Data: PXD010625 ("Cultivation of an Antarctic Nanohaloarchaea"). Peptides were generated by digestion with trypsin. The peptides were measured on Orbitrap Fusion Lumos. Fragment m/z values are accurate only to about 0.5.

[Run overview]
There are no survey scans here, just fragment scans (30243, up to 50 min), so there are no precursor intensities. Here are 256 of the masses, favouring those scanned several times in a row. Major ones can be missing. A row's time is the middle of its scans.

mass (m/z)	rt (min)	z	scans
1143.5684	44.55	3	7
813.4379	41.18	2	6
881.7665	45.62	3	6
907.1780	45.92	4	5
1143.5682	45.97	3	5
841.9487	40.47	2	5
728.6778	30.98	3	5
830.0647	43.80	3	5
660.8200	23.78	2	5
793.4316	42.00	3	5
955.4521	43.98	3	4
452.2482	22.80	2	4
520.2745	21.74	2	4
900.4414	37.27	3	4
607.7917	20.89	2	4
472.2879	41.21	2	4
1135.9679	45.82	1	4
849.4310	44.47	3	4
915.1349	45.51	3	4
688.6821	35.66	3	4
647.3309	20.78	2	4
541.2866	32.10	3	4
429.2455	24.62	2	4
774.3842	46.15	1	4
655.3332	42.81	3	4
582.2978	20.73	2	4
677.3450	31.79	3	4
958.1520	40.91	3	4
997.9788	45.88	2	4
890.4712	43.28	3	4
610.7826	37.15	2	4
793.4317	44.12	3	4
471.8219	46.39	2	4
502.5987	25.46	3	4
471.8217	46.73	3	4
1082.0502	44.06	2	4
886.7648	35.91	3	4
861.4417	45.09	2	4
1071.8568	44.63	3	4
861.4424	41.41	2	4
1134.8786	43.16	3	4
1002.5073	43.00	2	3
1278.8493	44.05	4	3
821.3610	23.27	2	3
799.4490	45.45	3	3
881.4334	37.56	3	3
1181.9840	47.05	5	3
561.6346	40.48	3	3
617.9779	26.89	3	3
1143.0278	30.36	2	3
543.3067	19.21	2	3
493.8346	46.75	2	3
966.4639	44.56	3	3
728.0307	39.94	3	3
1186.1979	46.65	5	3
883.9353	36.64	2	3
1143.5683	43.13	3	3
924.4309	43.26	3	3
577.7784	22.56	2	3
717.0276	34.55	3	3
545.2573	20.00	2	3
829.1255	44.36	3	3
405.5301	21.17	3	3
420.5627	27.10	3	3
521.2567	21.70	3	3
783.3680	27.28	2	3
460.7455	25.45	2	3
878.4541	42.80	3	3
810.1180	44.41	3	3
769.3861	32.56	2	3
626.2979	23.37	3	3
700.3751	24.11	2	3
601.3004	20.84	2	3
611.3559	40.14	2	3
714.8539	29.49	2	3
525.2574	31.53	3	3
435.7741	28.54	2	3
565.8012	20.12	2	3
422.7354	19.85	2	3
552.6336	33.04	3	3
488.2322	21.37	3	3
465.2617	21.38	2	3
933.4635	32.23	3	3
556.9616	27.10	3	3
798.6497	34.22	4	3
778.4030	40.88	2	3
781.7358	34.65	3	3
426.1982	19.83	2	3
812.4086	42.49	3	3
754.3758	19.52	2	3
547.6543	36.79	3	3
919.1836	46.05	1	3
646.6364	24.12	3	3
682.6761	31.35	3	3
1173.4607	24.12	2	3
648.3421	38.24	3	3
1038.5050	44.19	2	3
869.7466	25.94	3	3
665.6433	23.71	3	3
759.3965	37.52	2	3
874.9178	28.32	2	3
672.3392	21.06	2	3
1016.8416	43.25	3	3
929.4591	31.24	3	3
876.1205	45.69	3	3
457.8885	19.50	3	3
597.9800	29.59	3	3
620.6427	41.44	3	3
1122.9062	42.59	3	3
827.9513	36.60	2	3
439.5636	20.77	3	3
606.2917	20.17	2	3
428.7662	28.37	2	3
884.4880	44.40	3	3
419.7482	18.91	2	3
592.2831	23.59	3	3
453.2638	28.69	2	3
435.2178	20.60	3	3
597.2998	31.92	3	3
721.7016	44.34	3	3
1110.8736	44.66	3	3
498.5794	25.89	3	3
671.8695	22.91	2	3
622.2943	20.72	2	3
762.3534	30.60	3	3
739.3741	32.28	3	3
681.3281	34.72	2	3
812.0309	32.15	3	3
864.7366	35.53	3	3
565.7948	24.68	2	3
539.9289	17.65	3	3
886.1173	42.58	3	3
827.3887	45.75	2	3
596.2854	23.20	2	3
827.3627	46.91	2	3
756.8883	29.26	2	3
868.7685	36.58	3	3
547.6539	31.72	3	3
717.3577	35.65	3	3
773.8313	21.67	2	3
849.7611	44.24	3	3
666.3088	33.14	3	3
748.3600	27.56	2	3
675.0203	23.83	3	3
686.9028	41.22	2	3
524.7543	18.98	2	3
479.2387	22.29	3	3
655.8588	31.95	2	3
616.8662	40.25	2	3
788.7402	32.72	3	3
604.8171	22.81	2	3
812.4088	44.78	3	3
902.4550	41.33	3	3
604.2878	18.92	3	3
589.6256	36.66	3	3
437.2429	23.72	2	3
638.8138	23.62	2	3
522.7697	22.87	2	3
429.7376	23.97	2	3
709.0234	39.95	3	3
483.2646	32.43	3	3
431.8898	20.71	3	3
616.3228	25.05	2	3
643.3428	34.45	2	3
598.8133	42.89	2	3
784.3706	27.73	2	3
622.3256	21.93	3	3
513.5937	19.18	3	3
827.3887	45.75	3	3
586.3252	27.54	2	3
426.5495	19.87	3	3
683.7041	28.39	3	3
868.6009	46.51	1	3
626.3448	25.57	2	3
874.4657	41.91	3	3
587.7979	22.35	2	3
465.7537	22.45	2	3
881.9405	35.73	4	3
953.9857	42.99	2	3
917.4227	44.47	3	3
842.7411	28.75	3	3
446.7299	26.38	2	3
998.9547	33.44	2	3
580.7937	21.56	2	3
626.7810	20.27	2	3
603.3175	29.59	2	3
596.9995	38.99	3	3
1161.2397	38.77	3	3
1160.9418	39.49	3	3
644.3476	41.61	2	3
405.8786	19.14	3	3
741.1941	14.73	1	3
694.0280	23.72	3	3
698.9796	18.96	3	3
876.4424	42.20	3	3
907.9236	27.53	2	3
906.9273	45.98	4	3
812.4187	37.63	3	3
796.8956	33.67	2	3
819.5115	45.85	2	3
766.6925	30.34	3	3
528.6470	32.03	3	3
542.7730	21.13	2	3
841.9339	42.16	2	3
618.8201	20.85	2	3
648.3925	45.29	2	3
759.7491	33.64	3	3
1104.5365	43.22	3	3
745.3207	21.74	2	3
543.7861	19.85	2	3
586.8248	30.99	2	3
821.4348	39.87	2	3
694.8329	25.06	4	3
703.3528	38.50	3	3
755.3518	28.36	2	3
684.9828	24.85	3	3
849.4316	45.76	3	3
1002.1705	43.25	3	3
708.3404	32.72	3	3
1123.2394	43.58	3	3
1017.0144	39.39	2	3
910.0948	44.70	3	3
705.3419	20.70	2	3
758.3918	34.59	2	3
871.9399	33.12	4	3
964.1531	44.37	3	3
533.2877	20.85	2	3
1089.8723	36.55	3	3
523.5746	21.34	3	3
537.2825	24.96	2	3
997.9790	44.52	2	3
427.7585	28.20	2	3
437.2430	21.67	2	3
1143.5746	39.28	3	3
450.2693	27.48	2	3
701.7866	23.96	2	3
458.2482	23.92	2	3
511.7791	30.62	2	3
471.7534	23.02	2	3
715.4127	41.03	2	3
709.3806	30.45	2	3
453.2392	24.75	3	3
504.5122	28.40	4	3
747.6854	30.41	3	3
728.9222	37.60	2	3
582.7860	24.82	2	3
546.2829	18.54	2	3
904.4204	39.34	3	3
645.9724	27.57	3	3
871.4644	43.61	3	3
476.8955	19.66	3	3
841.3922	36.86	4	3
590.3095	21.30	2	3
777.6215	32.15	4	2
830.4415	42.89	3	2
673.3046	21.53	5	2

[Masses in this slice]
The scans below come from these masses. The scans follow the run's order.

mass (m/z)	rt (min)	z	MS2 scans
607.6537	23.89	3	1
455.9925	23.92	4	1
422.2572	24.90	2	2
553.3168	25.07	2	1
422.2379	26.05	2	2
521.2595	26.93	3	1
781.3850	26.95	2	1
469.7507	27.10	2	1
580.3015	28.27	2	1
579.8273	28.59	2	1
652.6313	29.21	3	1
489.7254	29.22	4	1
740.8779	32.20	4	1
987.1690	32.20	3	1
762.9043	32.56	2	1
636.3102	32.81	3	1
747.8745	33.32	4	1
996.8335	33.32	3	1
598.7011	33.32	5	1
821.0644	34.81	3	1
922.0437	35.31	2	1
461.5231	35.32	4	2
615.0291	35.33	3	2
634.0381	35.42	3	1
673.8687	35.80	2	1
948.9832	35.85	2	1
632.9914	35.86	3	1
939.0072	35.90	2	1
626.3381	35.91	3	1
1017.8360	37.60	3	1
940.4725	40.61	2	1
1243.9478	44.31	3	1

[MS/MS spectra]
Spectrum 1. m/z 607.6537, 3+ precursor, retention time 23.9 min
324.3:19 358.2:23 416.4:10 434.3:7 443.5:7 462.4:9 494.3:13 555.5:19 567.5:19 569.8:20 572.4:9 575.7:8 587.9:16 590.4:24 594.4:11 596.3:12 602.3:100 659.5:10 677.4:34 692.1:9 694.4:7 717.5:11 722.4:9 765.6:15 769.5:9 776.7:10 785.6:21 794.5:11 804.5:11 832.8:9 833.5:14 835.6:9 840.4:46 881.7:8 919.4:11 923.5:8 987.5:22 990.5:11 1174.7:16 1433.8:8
Assigned peaks: 324.3 is y6++, 804.5 is y15++, 832.8 is y16++, 594.4 is b6, 722.4 is b7, 835.6 is b8, 1174.7 is b11, 587.9 is b11++, 1433.8 is b14, 717.5 is b14++, 416.4 is y8-H2O++, 434.3 is b13-H2O+++, 694.4 is a7
First choice: RGVPAIQLHSDSGDRGR, 0.99

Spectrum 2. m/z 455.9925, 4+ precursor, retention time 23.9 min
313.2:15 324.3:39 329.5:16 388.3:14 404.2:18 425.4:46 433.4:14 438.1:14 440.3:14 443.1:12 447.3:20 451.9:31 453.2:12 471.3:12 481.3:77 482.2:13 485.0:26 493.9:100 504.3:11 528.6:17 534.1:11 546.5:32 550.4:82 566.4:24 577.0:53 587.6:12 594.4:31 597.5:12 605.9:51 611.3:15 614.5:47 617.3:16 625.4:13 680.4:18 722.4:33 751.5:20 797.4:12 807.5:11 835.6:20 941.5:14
The same neutral mass as scan 1, in a different charge state and at about the same time. The peaks in common include that scan's b6, b7, b8 and y6++.
Assigned peaks: 388.3 is y3, 324.3 is y6++, 425.4 is y8++, 493.9 is y9++, 329.5 is y9+++, 550.4 is y10++, 614.5 is y11++, 471.3 is y13+++, 313.2 is b3, 481.3 is b5, 594.4 is b6, 722.4 is b7, 835.6 is b8, 451.9 is precursor-H2O++++, 482.2 is b5 isotope
First choice: RGVPAIQLHSDSGDRGR, 0.99

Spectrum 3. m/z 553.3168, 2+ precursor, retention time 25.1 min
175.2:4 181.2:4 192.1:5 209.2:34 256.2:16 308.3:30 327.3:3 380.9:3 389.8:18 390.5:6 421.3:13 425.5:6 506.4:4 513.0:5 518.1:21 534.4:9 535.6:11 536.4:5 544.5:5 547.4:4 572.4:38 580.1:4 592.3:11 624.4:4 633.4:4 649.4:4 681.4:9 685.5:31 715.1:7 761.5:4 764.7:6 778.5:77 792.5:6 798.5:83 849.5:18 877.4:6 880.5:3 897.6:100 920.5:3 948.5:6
Assigned peaks: 175.2 is y1, 572.4 is y4, 685.5 is y5, 798.5 is y6, 897.6 is y7, 518.1 is y8++, 209.2 is b2, 308.3 is b3, 421.3 is b4, 534.4 is b5, 880.5 is y7-NH3, 192.1 is b2-NH3, 181.2 is a2, 506.4 is a5, 544.5 is precursor-H2O++
First choice: AHVILPYHR, 0.99

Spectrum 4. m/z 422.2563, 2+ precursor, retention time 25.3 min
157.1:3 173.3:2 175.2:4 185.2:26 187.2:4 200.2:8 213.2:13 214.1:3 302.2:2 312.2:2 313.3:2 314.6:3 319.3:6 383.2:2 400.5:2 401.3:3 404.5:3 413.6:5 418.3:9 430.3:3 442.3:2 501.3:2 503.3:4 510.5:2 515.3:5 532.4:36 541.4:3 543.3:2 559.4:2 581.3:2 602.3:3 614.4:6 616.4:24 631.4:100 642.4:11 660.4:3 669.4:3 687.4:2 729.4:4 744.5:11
Assigned peaks: 175.2 is y1, 319.3 is y3, 418.3 is y4, 532.4 is y5, 631.4 is y6, 744.5 is y7, 213.2 is b2, 312.2 is b3, 669.4 is b7, 157.1 is y1-H2O, 302.2 is y3-NH3, 401.3 is y4-NH3, 515.3 is y5-NH3, 614.4 is y6-NH3, 185.2 is a2
First choice: VIVNVSGR, 0.98

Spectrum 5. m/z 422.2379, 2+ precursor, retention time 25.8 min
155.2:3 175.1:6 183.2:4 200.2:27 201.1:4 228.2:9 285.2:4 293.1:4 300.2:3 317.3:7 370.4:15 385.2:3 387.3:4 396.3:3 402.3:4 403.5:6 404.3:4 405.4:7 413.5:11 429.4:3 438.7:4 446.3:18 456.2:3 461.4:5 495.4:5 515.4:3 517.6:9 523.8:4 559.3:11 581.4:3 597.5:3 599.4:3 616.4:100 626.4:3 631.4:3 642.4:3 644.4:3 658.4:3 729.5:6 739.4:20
Assigned peaks: 175.1 is y1, 317.3 is y3, 446.3 is y4, 559.3 is y5, 616.4 is y6, 729.5 is y7, 228.2 is b2, 285.2 is b3, 599.4 is y6-NH3, 581.4 is b6-NH3, 200.2 is a2, 370.4 is a4, 413.5 is precursor-H2O++
First choice: NLGIEAAR, 0.99

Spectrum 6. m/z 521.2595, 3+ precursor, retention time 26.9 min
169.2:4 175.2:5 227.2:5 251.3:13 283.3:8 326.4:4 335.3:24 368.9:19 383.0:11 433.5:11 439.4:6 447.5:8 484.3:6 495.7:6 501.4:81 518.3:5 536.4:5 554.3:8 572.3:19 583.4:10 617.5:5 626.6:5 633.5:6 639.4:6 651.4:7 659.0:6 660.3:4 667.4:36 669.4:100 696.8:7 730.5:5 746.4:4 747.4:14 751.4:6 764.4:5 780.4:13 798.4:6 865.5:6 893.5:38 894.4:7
Assigned peaks: 175.2 is y1, 501.4 is y4, 251.3 is y4++, 572.3 is y5, 669.4 is y6, 335.3 is y6++, 798.4 is y7, 626.6 is y11++, 554.3 is b4, 667.4 is b5, 764.4 is b6, 383.0 is b6++, 893.5 is b7, 447.5 is b7++, 484.3 is y4-NH3, 651.4 is y6-H2O, 780.4 is y7-H2O, 536.4 is b4-H2O, 746.4 is b6-H2O, 747.4 is b6-NH3, 283.3 is a2, 639.4 is a5, 894.4 is b7 isotope
First choice: FYKDLPEPAPNDR, 0.99

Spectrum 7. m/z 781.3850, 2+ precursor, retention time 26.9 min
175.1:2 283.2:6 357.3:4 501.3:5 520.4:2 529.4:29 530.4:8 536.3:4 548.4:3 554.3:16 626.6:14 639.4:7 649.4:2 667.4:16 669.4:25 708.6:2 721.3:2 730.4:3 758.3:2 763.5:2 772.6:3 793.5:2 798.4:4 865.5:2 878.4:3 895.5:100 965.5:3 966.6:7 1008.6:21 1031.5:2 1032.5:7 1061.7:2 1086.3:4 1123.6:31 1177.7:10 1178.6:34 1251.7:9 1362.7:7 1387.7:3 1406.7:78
Same neutral mass as scan 6, at another charge and at about the same time. Recurring here: that scan's b4, b5, y1, y4, y6, y7 and y11++.
Assigned peaks: 175.1 is y1, 501.3 is y4, 669.4 is y6, 798.4 is y7, 895.5 is y8, 1008.6 is y9, 1123.6 is y10, 1251.7 is y11, 626.6 is y11++, 554.3 is b4, 667.4 is b5, 1061.7 is b9, 1387.7 is b12, 878.4 is y8-NH3, 536.3 is b4-H2O, 649.4 is b5-H2O, 283.2 is a2, 639.4 is a5, 865.5 is a7, 772.6 is precursor-H2O++
First choice: FYKDLPEPAPNDR, 0.99

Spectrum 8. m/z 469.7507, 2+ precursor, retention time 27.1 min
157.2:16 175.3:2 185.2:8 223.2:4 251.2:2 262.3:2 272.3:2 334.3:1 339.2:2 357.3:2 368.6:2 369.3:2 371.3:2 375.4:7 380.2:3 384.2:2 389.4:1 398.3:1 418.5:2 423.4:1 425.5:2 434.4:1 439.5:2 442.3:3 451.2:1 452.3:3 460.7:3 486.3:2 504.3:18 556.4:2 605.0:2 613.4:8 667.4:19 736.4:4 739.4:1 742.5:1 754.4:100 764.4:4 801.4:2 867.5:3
Assigned peaks: 262.3 is y2, 375.4 is y3, 504.3 is y4, 667.4 is y5, 754.4 is y6, 867.5 is y7, 185.2 is b2, 272.3 is b3, 764.4 is b7, 357.3 is y3-H2O, 425.5 is y7-H2O++, 157.2 is a2 or y1-H2O
First choice: ALSYEISR, 0.99

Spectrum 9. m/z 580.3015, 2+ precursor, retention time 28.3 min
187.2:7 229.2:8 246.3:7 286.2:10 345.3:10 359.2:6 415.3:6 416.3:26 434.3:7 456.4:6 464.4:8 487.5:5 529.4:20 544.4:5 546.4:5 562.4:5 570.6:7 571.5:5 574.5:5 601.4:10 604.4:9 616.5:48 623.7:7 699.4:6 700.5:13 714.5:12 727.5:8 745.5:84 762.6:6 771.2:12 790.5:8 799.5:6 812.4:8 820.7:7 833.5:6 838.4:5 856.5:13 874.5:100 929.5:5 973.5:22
Assigned peaks: 246.3 is y2, 345.3 is y3, 416.3 is y4, 529.4 is y5, 616.5 is y6, 745.5 is y7, 874.5 is y8, 973.5 is y9, 487.5 is y9++, 187.2 is b2, 286.2 is b3, 415.3 is b4, 544.4 is b5, 229.2 is y2-NH3, 727.5 is y7-H2O, 856.5 is y8-H2O
First choice: ADVEESLAVAR, 0.99

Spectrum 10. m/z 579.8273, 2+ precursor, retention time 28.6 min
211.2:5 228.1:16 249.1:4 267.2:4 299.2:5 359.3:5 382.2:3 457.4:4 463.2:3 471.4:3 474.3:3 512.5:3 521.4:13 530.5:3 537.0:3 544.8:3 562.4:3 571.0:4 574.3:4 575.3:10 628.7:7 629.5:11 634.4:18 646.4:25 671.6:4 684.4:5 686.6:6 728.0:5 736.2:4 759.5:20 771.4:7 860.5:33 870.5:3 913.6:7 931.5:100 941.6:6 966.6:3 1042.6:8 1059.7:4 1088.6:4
Assigned peaks: 359.3 is y3, 474.3 is y4, 575.3 is y5, 646.4 is y6, 759.5 is y7, 860.5 is y8, 931.5 is y9, 1059.7 is y10, 530.5 is y10++, 228.1 is b2, 299.2 is b3, 1042.6 is y10-NH3, 521.4 is y10-H2O++, 211.2 is b2-NH3, 382.2 is b4-H2O, 966.6 is b10-H2O, 571.0 is precursor-H2O++
First choice: VQATLATDIAR, 0.99

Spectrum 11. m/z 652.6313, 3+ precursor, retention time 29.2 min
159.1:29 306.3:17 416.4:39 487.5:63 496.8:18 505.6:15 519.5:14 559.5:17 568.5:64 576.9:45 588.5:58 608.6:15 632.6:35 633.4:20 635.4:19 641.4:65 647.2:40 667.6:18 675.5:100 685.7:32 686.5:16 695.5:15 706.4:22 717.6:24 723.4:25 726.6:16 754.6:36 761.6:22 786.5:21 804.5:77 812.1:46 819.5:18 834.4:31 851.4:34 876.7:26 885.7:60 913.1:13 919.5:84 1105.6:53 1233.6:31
Assigned peaks: 416.4 is y4, 487.5 is y5, 588.5 is y6, 675.5 is y7, 804.5 is y8, 919.5 is y9, 1105.6 is y10, 1233.6 is y11, 685.7 is y12++, 754.6 is y13++, 812.1 is y14++, 885.7 is y15++, 723.4 is b5, 851.4 is b6, 519.5 is b7++, 576.9 is b8++, 641.4 is b9++, 786.5 is y8-H2O, 608.6 is y11-H2O++, 876.7 is y15-H2O++, 706.4 is b5-NH3, 834.4 is b6-NH3, 632.6 is b9-H2O++, 726.6 is b11-H2O++, 306.3 is a2, 695.5 is a5, 159.1 is immonium W
First choice: WFDHHQWDESTAAAVR, 0.99

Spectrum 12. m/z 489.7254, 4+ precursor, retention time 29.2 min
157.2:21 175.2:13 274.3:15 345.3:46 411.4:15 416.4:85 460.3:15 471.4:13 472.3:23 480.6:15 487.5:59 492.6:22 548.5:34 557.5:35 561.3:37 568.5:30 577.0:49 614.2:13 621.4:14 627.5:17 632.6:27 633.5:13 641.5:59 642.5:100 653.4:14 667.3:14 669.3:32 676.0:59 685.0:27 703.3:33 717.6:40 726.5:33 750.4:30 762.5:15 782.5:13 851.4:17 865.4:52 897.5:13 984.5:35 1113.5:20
Same neutral mass as scan 11, at another charge and at about the same time. The peaks in common include that scan's b6, b8++, b9++, y4 and y5.
Assigned peaks: 175.2 is y1, 274.3 is y2, 345.3 is y3, 416.4 is y4, 487.5 is y5, 460.3 is y9++, 851.4 is b6, 577.0 is b8++, 641.5 is b9++, 685.0 is b10++, 157.2 is y1-H2O, 632.6 is b9-H2O++, 676.0 is b10-H2O++, 726.5 is b11-H2O++
First choice: WFDHHQWDESTAAAVR, 0.99

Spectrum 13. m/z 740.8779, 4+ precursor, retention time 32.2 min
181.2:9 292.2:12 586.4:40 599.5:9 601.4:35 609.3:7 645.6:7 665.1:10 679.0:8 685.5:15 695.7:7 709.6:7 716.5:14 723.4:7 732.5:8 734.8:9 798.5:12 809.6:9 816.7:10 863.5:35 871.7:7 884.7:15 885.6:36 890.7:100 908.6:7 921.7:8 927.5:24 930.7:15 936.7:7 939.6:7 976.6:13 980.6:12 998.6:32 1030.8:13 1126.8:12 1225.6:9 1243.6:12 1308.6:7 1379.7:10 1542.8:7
Assigned peaks: 586.4 is y6, 685.5 is y7, 798.5 is y8, 885.6 is y9, 998.6 is y10, 1126.8 is y11, 645.6 is y12++, 816.7 is y16++, 930.7 is y18++, 1030.8 is y20++, 292.2 is b2, 665.1 is b13++, 1308.6 is b26++, 921.7 is y18-H2O++, 908.6 is b18-H2O++
First choice: YQGGDNAGHTVVEGGVEYKLSLVPSGAVR with an M+1 precursor, 0.90

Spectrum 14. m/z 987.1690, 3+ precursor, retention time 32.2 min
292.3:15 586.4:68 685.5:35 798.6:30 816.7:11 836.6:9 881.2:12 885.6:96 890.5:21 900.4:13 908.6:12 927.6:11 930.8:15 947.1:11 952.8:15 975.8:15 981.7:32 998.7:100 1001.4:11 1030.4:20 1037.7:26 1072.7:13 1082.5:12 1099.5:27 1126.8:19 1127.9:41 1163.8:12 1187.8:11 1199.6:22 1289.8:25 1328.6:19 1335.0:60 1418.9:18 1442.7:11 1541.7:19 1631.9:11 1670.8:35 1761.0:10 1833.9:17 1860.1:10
Assigned peaks: 586.4 is y6, 685.5 is y7, 798.6 is y8, 885.6 is y9, 998.7 is y10, 1126.8 is y11, 1289.8 is y12, 1418.9 is y13, 1631.9 is y16, 816.7 is y16++, 1761.0 is y17, 881.2 is y17++, 1860.1 is y18, 930.8 is y18++, 1099.5 is y21++, 1127.9 is y22++, 1335.0 is y27++, 292.3 is b2, 900.4 is b9, 1001.4 is b10, 1199.6 is b12, 1328.6 is b13, 1442.7 is b15, 1541.7 is b16, 1670.8 is b17, 1833.9 is b18, 981.7 is b19++, 1187.8 is b23++, 1082.5 is b11-H2O, 908.6 is b18-H2O++, 1072.7 is b21-H2O++, 890.5 is y27+++ or b27-H2O+++
First choice: YQGGDNAGHTVVEGGVEYKLSLVPSGAVR, 0.99

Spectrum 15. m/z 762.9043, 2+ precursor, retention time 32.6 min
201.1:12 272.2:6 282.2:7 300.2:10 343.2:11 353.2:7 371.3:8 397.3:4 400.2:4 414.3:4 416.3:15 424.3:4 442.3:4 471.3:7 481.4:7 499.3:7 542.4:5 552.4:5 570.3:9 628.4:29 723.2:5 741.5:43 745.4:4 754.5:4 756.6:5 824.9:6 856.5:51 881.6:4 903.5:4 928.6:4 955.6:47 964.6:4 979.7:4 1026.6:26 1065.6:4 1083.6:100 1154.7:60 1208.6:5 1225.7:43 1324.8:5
Assigned peaks: 416.3 is y4, 628.4 is y6, 741.5 is y7, 856.5 is y8, 955.6 is y9, 1026.6 is y10, 1083.6 is y11, 1154.7 is y12, 1225.7 is y13, 1324.8 is y14, 201.1 is b2, 300.2 is b3, 371.3 is b4, 442.3 is b5, 499.3 is b6, 570.3 is b7, 1065.6 is y11-H2O, 1208.6 is y13-NH3, 282.2 is b3-H2O, 353.2 is b4-H2O, 424.3 is b5-H2O, 481.4 is b6-H2O, 552.4 is b7-H2O, 272.2 is a3, 343.2 is a4, 414.3 is a5, 471.3 is a6
First choice: EAVAAGAVDLPDAGLR, 0.99

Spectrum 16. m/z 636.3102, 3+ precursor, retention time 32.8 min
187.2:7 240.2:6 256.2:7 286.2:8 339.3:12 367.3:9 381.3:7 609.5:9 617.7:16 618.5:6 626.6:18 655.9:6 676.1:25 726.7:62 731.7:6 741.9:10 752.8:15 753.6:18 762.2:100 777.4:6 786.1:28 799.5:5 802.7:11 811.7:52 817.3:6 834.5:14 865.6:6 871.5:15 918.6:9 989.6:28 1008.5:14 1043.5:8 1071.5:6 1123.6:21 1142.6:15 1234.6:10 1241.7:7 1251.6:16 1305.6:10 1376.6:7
Assigned peaks: 381.3 is y3, 609.5 is y5, 871.5 is y7, 1008.5 is y8, 1123.6 is y9, 1251.6 is y10, 626.6 is y10++, 676.1 is y11++, 726.7 is y12++, 762.2 is y13++, 811.7 is y14++, 187.2 is b2, 286.2 is b3, 1234.6 is y10-NH3, 752.8 is y13-H2O++, 802.7 is y14-H2O++, 367.3 is b4-H2O
First choice: EGVVATVQDHFDEVYAK, 0.99

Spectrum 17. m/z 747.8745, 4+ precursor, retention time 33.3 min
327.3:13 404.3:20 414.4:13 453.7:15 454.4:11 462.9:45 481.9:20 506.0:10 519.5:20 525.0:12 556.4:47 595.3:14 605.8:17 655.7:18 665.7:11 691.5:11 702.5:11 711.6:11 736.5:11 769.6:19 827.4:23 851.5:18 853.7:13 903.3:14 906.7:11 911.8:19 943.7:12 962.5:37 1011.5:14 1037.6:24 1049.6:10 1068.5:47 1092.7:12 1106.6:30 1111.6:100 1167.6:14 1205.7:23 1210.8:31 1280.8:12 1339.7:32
Assigned peaks: 943.7 is y8, 1111.6 is y10, 556.4 is y10++, 1210.8 is y11, 605.8 is y11++, 655.7 is y12++, 911.8 is y17++, 736.5 is b7, 851.5 is b8, 1011.5 is b9, 1068.5 is b10, 1167.6 is b11, 1339.7 is b13, 595.3 is a6 or y5-H2O
First choice: ADIDHALDC[+57.0215]GVDGINLVVPASDKHVETK, 0.90

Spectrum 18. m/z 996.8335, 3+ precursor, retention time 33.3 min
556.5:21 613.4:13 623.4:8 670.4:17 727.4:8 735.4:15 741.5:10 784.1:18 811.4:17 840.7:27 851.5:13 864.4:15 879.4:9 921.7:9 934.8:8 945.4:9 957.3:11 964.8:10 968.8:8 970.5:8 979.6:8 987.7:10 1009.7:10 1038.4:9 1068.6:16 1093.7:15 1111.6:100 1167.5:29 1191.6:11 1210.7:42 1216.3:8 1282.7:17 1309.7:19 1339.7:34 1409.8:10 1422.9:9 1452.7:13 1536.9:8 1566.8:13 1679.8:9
Same neutral mass as scan 17, at another charge and at about the same time. Recurring here: scan 17's b8, b10, b11, b13, y10, y10++ and y11.
Assigned peaks: 613.4 is y5, 741.5 is y6, 1111.6 is y10, 556.5 is y10++, 1210.7 is y11, 1309.7 is y12, 1422.9 is y13, 1536.9 is y14, 934.8 is y26+++, 623.4 is b6, 851.5 is b8, 1068.6 is b10, 1167.5 is b11, 1282.7 is b12, 1339.7 is b13, 670.4 is b13++, 1452.7 is b14, 1566.8 is b15, 784.1 is b15++, 1679.8 is b16, 840.7 is b16++, 1093.7 is y10-H2O
First choice: ADIDHALDC[+57.0215]GVDGINLVVPASDKHVETK, 0.99

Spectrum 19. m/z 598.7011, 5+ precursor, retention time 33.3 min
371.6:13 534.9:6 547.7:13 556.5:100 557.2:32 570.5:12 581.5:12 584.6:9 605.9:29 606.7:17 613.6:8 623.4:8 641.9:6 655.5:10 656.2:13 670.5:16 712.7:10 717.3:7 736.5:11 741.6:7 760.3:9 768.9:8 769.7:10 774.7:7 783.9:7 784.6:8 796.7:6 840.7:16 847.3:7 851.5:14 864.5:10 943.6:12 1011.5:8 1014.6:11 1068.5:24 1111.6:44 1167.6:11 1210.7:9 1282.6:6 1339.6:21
Assigned peaks: 613.6 is y5, 741.6 is y6, 371.6 is y6++, 943.6 is y8, 1014.6 is y9, 1111.6 is y10, 556.5 is y10++, 1210.7 is y11, 605.9 is y11++, 655.5 is y12++, 768.9 is y14++, 623.4 is b6, 736.5 is b7, 851.5 is b8, 1011.5 is b9, 1068.5 is b10, 534.9 is b10++, 1167.6 is b11, 584.6 is b11++, 1282.6 is b12, 641.9 is b12++, 1339.6 is b13, 670.5 is b13++, 840.7 is b16++
First choice: ADIDHALDC[+57.0215]GVDGINLVVPASDKHVETK with an M+1 precursor, 0.99

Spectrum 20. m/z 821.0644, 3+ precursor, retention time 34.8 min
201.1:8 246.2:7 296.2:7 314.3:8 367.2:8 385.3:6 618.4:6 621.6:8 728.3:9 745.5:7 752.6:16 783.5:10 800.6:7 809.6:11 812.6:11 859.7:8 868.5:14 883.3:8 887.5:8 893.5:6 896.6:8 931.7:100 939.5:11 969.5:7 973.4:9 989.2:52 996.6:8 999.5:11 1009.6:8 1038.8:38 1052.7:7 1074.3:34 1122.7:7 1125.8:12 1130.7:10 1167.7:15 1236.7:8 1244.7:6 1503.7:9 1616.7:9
Assigned peaks: 246.2 is y2, 1244.7 is y11, 883.3 is y15++, 931.7 is y16++, 621.6 is y16+++, 989.2 is y17++, 1038.8 is y18++, 1074.3 is y19++, 1130.7 is y20++, 201.1 is b2, 314.3 is b3, 385.3 is b4, 999.5 is y9-H2O, 809.6 is y14-H2O++, 296.2 is b3-H2O, 367.2 is b4-H2O
First choice: EALAVDPEEFDARAEEEAEIVK with an M+1 precursor, 0.90

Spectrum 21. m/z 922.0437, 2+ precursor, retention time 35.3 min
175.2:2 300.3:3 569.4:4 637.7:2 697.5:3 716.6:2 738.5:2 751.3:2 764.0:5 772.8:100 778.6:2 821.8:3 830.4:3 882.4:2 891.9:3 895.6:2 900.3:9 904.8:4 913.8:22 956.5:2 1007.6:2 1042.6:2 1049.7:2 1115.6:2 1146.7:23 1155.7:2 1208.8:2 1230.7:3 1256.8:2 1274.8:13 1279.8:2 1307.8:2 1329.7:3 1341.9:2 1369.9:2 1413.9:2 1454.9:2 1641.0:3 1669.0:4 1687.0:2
Assigned peaks: 175.2 is y1, 1049.7 is y9, 1146.7 is y10, 1274.8 is y11, 772.8 is y13++, 300.3 is b3, 569.4 is b5, 697.5 is b6, 1208.8 is b11, 1307.8 is b12, 1454.9 is b13, 1669.0 is b15, 1256.8 is y11-H2O, 1413.9 is y12-NH3, 1007.6 is b9-NH3, 1279.8 is a12
First choice: ALDLRKPETLAVFTLR, 0.99

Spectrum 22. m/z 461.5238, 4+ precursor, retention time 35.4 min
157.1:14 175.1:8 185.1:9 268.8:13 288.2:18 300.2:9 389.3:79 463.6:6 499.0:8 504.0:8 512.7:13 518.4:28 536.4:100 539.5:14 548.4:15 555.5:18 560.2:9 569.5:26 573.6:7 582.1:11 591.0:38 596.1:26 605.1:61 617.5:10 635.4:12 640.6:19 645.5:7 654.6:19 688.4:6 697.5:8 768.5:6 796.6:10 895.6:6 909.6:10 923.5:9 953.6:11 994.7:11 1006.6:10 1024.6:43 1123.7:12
The same neutral mass as scan 21, at another charge and at about the same time. Shared peaks include scan 21's b3, b6 and y1.
Assigned peaks: 175.1 is y1, 288.2 is y2, 389.3 is y3, 536.4 is y4, 268.8 is y4++, 635.4 is y5, 185.1 is b2, 300.2 is b3, 697.5 is b6, 923.5 is b8, 1024.6 is b9, 512.7 is b9++, 605.1 is b11++, 654.6 is b12++, 518.4 is y4-H2O, 617.5 is y5-H2O, 688.4 is y6-H2O, 1006.6 is b9-H2O, 504.0 is b9-H2O++, 596.1 is b11-H2O++, 645.5 is b12-H2O++, 895.6 is a8, 157.1 is y1-H2O or a2, 569.5 is b10++ or b5
First choice: ALDLRKPETLAVFTLR, 0.99

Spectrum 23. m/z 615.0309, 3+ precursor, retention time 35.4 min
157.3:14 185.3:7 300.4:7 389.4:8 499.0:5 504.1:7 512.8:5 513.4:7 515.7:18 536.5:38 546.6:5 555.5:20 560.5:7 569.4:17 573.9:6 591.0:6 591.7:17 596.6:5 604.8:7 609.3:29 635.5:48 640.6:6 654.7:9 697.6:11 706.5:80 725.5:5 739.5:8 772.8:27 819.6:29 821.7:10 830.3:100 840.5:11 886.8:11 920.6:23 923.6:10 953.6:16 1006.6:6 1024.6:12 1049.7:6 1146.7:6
Same neutral mass as scan 21, at another charge and at about the same time. The peaks in common include that scan's b3, b6, y9, y10 and y13++.
Assigned peaks: 389.4 is y3, 536.5 is y4, 635.5 is y5, 706.5 is y6, 819.6 is y7, 920.6 is y8, 1049.7 is y9, 1146.7 is y10, 573.9 is y10++, 772.8 is y13++, 515.7 is y13+++, 830.3 is y14++, 886.8 is y15++, 591.7 is y15+++, 185.3 is b2, 300.4 is b3, 697.6 is b6, 923.6 is b8, 1024.6 is b9, 512.8 is b9++, 604.8 is b11++, 654.7 is b12++, 1006.6 is b9-H2O, 560.5 is b10-H2O++, 157.3 is a2 or y1-H2O, 569.4 is b5 or b10++, 609.3 is precursor-H2O+++
First choice: ALDLRKPETLAVFTLR, 0.99

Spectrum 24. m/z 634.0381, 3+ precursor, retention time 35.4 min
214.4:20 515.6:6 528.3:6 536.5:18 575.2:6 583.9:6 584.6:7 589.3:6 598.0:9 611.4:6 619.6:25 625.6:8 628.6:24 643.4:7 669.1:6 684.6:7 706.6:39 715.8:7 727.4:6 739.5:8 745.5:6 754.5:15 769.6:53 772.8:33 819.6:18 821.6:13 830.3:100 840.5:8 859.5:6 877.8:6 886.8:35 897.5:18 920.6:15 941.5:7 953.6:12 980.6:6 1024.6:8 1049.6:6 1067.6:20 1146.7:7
Compared with scan 21, the neutral mass is about 57.02 Da heavier. The peaks in common include that scan's y9, y10 and y13++. Shifted by that mass: that scan's b6 to 754.5.
Assigned peaks: 536.5 is y4, 706.6 is y6, 819.6 is y7, 920.6 is y8, 1049.6 is y9, 1146.7 is y10, 772.8 is y13++, 515.6 is y13+++, 830.3 is y14++, 886.8 is y15++, 754.5 is b6, 980.6 is b8, 598.0 is b10++, 214.4 is a2
First choice: [+57.0215]-ALDLRKPETLAVFTLR, 0.85

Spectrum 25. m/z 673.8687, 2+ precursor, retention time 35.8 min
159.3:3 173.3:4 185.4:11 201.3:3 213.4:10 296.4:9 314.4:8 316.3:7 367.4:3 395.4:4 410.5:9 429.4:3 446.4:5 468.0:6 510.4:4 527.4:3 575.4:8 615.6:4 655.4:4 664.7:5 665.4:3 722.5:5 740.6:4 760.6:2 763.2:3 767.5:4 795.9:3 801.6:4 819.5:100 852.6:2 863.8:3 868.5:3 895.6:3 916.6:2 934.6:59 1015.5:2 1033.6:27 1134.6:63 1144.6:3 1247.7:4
Assigned peaks: 446.4 is y4, 575.4 is y5, 722.5 is y6, 819.5 is y7, 410.5 is y7++, 934.6 is y8, 468.0 is y8++, 1033.6 is y9, 1134.6 is y10, 1247.7 is y11, 213.4 is b2, 314.4 is b3, 429.4 is y4-NH3, 801.6 is y7-H2O, 916.6 is y8-H2O, 1015.5 is y9-H2O, 296.4 is b3-H2O, 395.4 is b4-H2O, 510.4 is b5-H2O, 185.4 is a2, 1144.6 is a11
First choice: VLTVDPFETVAR, 0.99

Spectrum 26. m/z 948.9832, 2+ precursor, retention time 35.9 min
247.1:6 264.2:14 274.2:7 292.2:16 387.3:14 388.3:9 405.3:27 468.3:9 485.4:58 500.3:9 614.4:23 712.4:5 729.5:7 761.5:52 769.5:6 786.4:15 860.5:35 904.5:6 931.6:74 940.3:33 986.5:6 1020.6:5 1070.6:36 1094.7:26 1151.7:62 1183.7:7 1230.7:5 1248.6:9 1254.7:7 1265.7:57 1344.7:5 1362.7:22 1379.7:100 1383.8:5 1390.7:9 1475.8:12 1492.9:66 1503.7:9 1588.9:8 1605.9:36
Assigned peaks: 485.4 is y4, 761.5 is y6, 860.5 is y7, 931.6 is y8, 1094.7 is y9, 1151.7 is y10, 1265.7 is y11, 1379.7 is y12, 1492.9 is y13, 1605.9 is y14, 292.2 is b2, 405.3 is b3, 468.3 is y4-NH3, 1248.6 is y11-NH3, 1362.7 is y12-NH3, 1475.8 is y13-NH3, 1588.9 is y14-NH3, 387.3 is b3-H2O, 500.3 is b4-H2O, 729.5 is b6-NH3, 786.4 is b7-NH3, 1020.6 is b9-NH3, 264.2 is a2, 388.3 is y3 or b3-NH3, 614.4 is y5 or b5-H2O, 940.3 is precursor-H2O++
First choice: QYLLNNGYAVFEPNVR, 0.99

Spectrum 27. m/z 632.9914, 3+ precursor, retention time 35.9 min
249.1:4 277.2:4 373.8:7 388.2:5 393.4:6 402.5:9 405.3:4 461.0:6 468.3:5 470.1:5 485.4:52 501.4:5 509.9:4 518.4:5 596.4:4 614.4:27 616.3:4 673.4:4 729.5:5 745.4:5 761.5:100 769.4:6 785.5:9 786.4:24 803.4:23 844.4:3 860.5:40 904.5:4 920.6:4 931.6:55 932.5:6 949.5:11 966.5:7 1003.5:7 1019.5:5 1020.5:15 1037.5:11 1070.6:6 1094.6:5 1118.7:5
The same neutral mass as scan 26, at another charge and at about the same time. The peaks in common include that scan's b3, y4, y6, y7, y8 and y9.
Assigned peaks: 485.4 is y4, 614.4 is y5, 761.5 is y6, 860.5 is y7, 931.6 is y8, 1094.6 is y9, 405.3 is b3, 518.4 is b4, 402.5 is b7++, 966.5 is b8, 1037.5 is b9, 468.3 is y4-NH3, 596.4 is y5-H2O, 729.5 is b6-NH3, 785.5 is b7-H2O, 786.4 is b7-NH3, 949.5 is b8-NH3, 1019.5 is b9-H2O, 1020.5 is b9-NH3, 1118.7 is b10-H2O, 803.4 is b7 or y14++, 932.5 is y8 isotope
First choice: QYLLNNGYAVFEPNVR, 0.99

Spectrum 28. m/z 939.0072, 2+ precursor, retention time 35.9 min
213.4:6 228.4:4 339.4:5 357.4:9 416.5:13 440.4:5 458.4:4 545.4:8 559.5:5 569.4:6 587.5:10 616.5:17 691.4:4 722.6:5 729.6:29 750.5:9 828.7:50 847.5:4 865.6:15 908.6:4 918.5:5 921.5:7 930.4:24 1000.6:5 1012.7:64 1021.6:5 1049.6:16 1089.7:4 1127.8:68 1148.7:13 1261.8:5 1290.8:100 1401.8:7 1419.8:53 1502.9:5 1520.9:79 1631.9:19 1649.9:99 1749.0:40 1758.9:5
Assigned peaks: 416.5 is y4, 545.4 is y5, 616.5 is y6, 729.6 is y7, 828.7 is y8, 1012.7 is y10, 1127.8 is y11, 1290.8 is y12, 1419.8 is y13, 1520.9 is y14, 1649.9 is y15, 1749.0 is y16, 228.4 is b2, 357.4 is b3, 458.4 is b4, 587.5 is b5, 750.5 is b6, 865.6 is b7, 1049.6 is b9, 1148.7 is b10, 1261.8 is b11, 1401.8 is y13-H2O, 1502.9 is y14-H2O, 1631.9 is y15-H2O, 339.4 is b3-H2O, 440.4 is b4-H2O, 569.4 is b5-H2O, 847.5 is b7-H2O, 918.5 is b8-H2O, 559.5 is a5, 722.6 is a6, 908.6 is a8, 1021.6 is a9, 930.4 is precursor-H2O++
First choice: KVETEYDAIVLAEAGLR, 0.99

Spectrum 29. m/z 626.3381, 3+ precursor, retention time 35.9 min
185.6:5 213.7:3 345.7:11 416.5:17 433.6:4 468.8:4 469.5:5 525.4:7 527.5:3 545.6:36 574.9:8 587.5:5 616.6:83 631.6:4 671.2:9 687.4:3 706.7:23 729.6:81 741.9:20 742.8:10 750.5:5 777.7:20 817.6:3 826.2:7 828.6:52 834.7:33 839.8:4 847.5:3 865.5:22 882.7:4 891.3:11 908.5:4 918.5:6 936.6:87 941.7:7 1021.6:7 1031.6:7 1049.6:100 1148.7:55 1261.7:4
The same neutral mass as scan 28, at another charge and at about the same time. Shared peaks include that scan's b9, b10, b11, y4, y5, y6, y7 and y8.
Assigned peaks: 416.5 is y4, 545.6 is y5, 616.6 is y6, 729.6 is y7, 828.6 is y8, 941.7 is y9, 587.5 is b5, 750.5 is b6, 865.5 is b7, 936.6 is b8, 468.8 is b8++, 1049.6 is b9, 525.4 is b9++, 1148.7 is b10, 574.9 is b10++, 1261.7 is b11, 631.6 is b11++, 527.5 is y5-H2O, 847.5 is b7-H2O, 918.5 is b8-H2O, 1031.6 is b9-H2O
First choice: KVETEYDAIVLAEAGLR, 0.99

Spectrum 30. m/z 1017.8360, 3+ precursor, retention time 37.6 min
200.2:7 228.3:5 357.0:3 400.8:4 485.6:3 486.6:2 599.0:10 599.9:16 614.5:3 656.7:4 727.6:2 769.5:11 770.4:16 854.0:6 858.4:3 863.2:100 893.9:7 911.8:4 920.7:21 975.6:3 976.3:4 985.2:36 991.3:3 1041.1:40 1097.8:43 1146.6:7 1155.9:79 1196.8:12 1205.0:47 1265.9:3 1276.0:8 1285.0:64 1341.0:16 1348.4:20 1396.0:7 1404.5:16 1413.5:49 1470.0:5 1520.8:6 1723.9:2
Assigned peaks: 1196.8 is y10, 599.0 is y10++, 769.5 is y13++, 1723.9 is y14, 1041.1 is y17++, 1097.8 is y18++, 770.4 is y19+++, 1205.0 is y20++, 1285.0 is y21++, 1348.4 is y22++, 1413.5 is y23++, 1470.0 is y24++, 858.4 is b7, 1341.0 is b22++, 1520.8 is y13-NH3, 975.6 is y16-H2O++, 1404.5 is y23-H2O++ or y23-NH3++
First choice: IIEQC[+57.0215]VDLLEDWPEDERNIQANVPR, 0.99

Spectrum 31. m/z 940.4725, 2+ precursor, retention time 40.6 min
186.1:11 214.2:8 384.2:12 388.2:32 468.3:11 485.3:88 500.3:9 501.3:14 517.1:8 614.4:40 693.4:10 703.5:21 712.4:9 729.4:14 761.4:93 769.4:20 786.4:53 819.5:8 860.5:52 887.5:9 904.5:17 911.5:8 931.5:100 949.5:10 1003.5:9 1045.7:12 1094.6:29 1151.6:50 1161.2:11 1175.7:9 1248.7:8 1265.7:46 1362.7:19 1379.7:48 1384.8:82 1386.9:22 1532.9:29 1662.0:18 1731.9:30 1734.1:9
Against scan 26, this peptide measures about 17.02 Da lighter. Recurring here: that scan's y4, y6, y7, y9, y10, y11 and y12.
Assigned peaks: 485.3 is y4, 614.4 is y5, 761.4 is y6, 860.5 is y7, 1094.6 is y9, 1151.6 is y10, 1265.7 is y11, 1379.7 is y12, 501.3 is b4, 729.4 is b6, 786.4 is b7, 949.5 is b8, 468.3 is y4-NH3, 1362.7 is y12-NH3, 712.4 is b6-NH3, 769.4 is b7-NH3, 1003.5 is b9-NH3, 1248.7 is b11-H2O, 388.2 is y3 or b3
First choice: [-17.0265]-QYLLNNGYAVFEPNVR, 0.99

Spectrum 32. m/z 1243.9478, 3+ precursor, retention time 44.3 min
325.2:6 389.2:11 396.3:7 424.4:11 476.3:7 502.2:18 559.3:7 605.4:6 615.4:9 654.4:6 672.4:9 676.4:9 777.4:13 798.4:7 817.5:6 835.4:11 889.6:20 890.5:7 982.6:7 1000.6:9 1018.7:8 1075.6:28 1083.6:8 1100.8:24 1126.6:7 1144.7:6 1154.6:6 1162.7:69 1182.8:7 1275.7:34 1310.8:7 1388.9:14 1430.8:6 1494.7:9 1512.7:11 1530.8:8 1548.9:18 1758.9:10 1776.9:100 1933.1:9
Assigned peaks: 476.3 is y4, 605.4 is y5, 676.4 is y6, 777.4 is y7, 389.2 is y7++, 1018.7 is y9, 1075.6 is y10, 1162.7 is y11, 1275.7 is y12, 1388.9 is y13, 1548.9 is y14, 1776.9 is y16, 1933.1 is y18, 1100.8 is y21++, 502.2 is b5, 559.3 is b6, 672.4 is b7, 835.4 is b8, 982.6 is b9, 1083.6 is b10, 1000.6 is y9-H2O, 1144.7 is y11-H2O, 1758.9 is y16-H2O, 654.4 is b7-H2O, 817.5 is b8-H2O, 1310.8 is b13-H2O, 1512.7 is b15-H2O, 1530.8 is b15 or y14-H2O
First choice: SDALDGLYFTGSTTTPGIGVPMC[+57.0215]LISGQLTAEELSK, 0.99

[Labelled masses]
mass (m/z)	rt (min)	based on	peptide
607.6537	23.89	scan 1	RGVPAIQLHSDSGDRGR
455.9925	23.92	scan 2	RGVPAIQLHSDSGDRGR
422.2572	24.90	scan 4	VIVNVSGR
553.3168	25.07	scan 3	AHVILPYHR
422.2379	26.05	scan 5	NLGIEAAR
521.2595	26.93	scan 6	FYKDLPEPAPNDR
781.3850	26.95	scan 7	FYKDLPEPAPNDR
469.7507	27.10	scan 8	ALSYEISR
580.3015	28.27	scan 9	ADVEESLAVAR
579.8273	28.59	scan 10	VQATLATDIAR
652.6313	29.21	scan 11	WFDHHQWDESTAAAVR
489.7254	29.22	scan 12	WFDHHQWDESTAAAVR
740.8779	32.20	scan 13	YQGGDNAGHTVVEGGVEYKLSLVPSGAVR with an M+1 precursor
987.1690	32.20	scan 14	YQGGDNAGHTVVEGGVEYKLSLVPSGAVR
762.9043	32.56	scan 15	EAVAAGAVDLPDAGLR
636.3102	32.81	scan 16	EGVVATVQDHFDEVYAK
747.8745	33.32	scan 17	ADIDHALDC[+57.0215]GVDGINLVVPASDKHVETK
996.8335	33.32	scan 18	ADIDHALDC[+57.0215]GVDGINLVVPASDKHVETK
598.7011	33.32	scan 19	ADIDHALDC[+57.0215]GVDGINLVVPASDKHVETK with an M+1 precursor
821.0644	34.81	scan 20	EALAVDPEEFDARAEEEAEIVK with an M+1 precursor
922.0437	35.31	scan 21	ALDLRKPETLAVFTLR
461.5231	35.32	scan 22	ALDLRKPETLAVFTLR
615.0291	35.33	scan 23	ALDLRKPETLAVFTLR
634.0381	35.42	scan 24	[+57.0215]-ALDLRKPETLAVFTLR
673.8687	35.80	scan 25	VLTVDPFETVAR
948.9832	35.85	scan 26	QYLLNNGYAVFEPNVR
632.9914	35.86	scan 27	QYLLNNGYAVFEPNVR
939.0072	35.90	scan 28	KVETEYDAIVLAEAGLR
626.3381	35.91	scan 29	KVETEYDAIVLAEAGLR
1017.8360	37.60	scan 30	IIEQC[+57.0215]VDLLEDWPEDERNIQANVPR
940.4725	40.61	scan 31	[-17.0265]-QYLLNNGYAVFEPNVR
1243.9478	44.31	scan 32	SDALDGLYFTGSTTTPGIGVPMC[+57.0215]LISGQLTAEELSK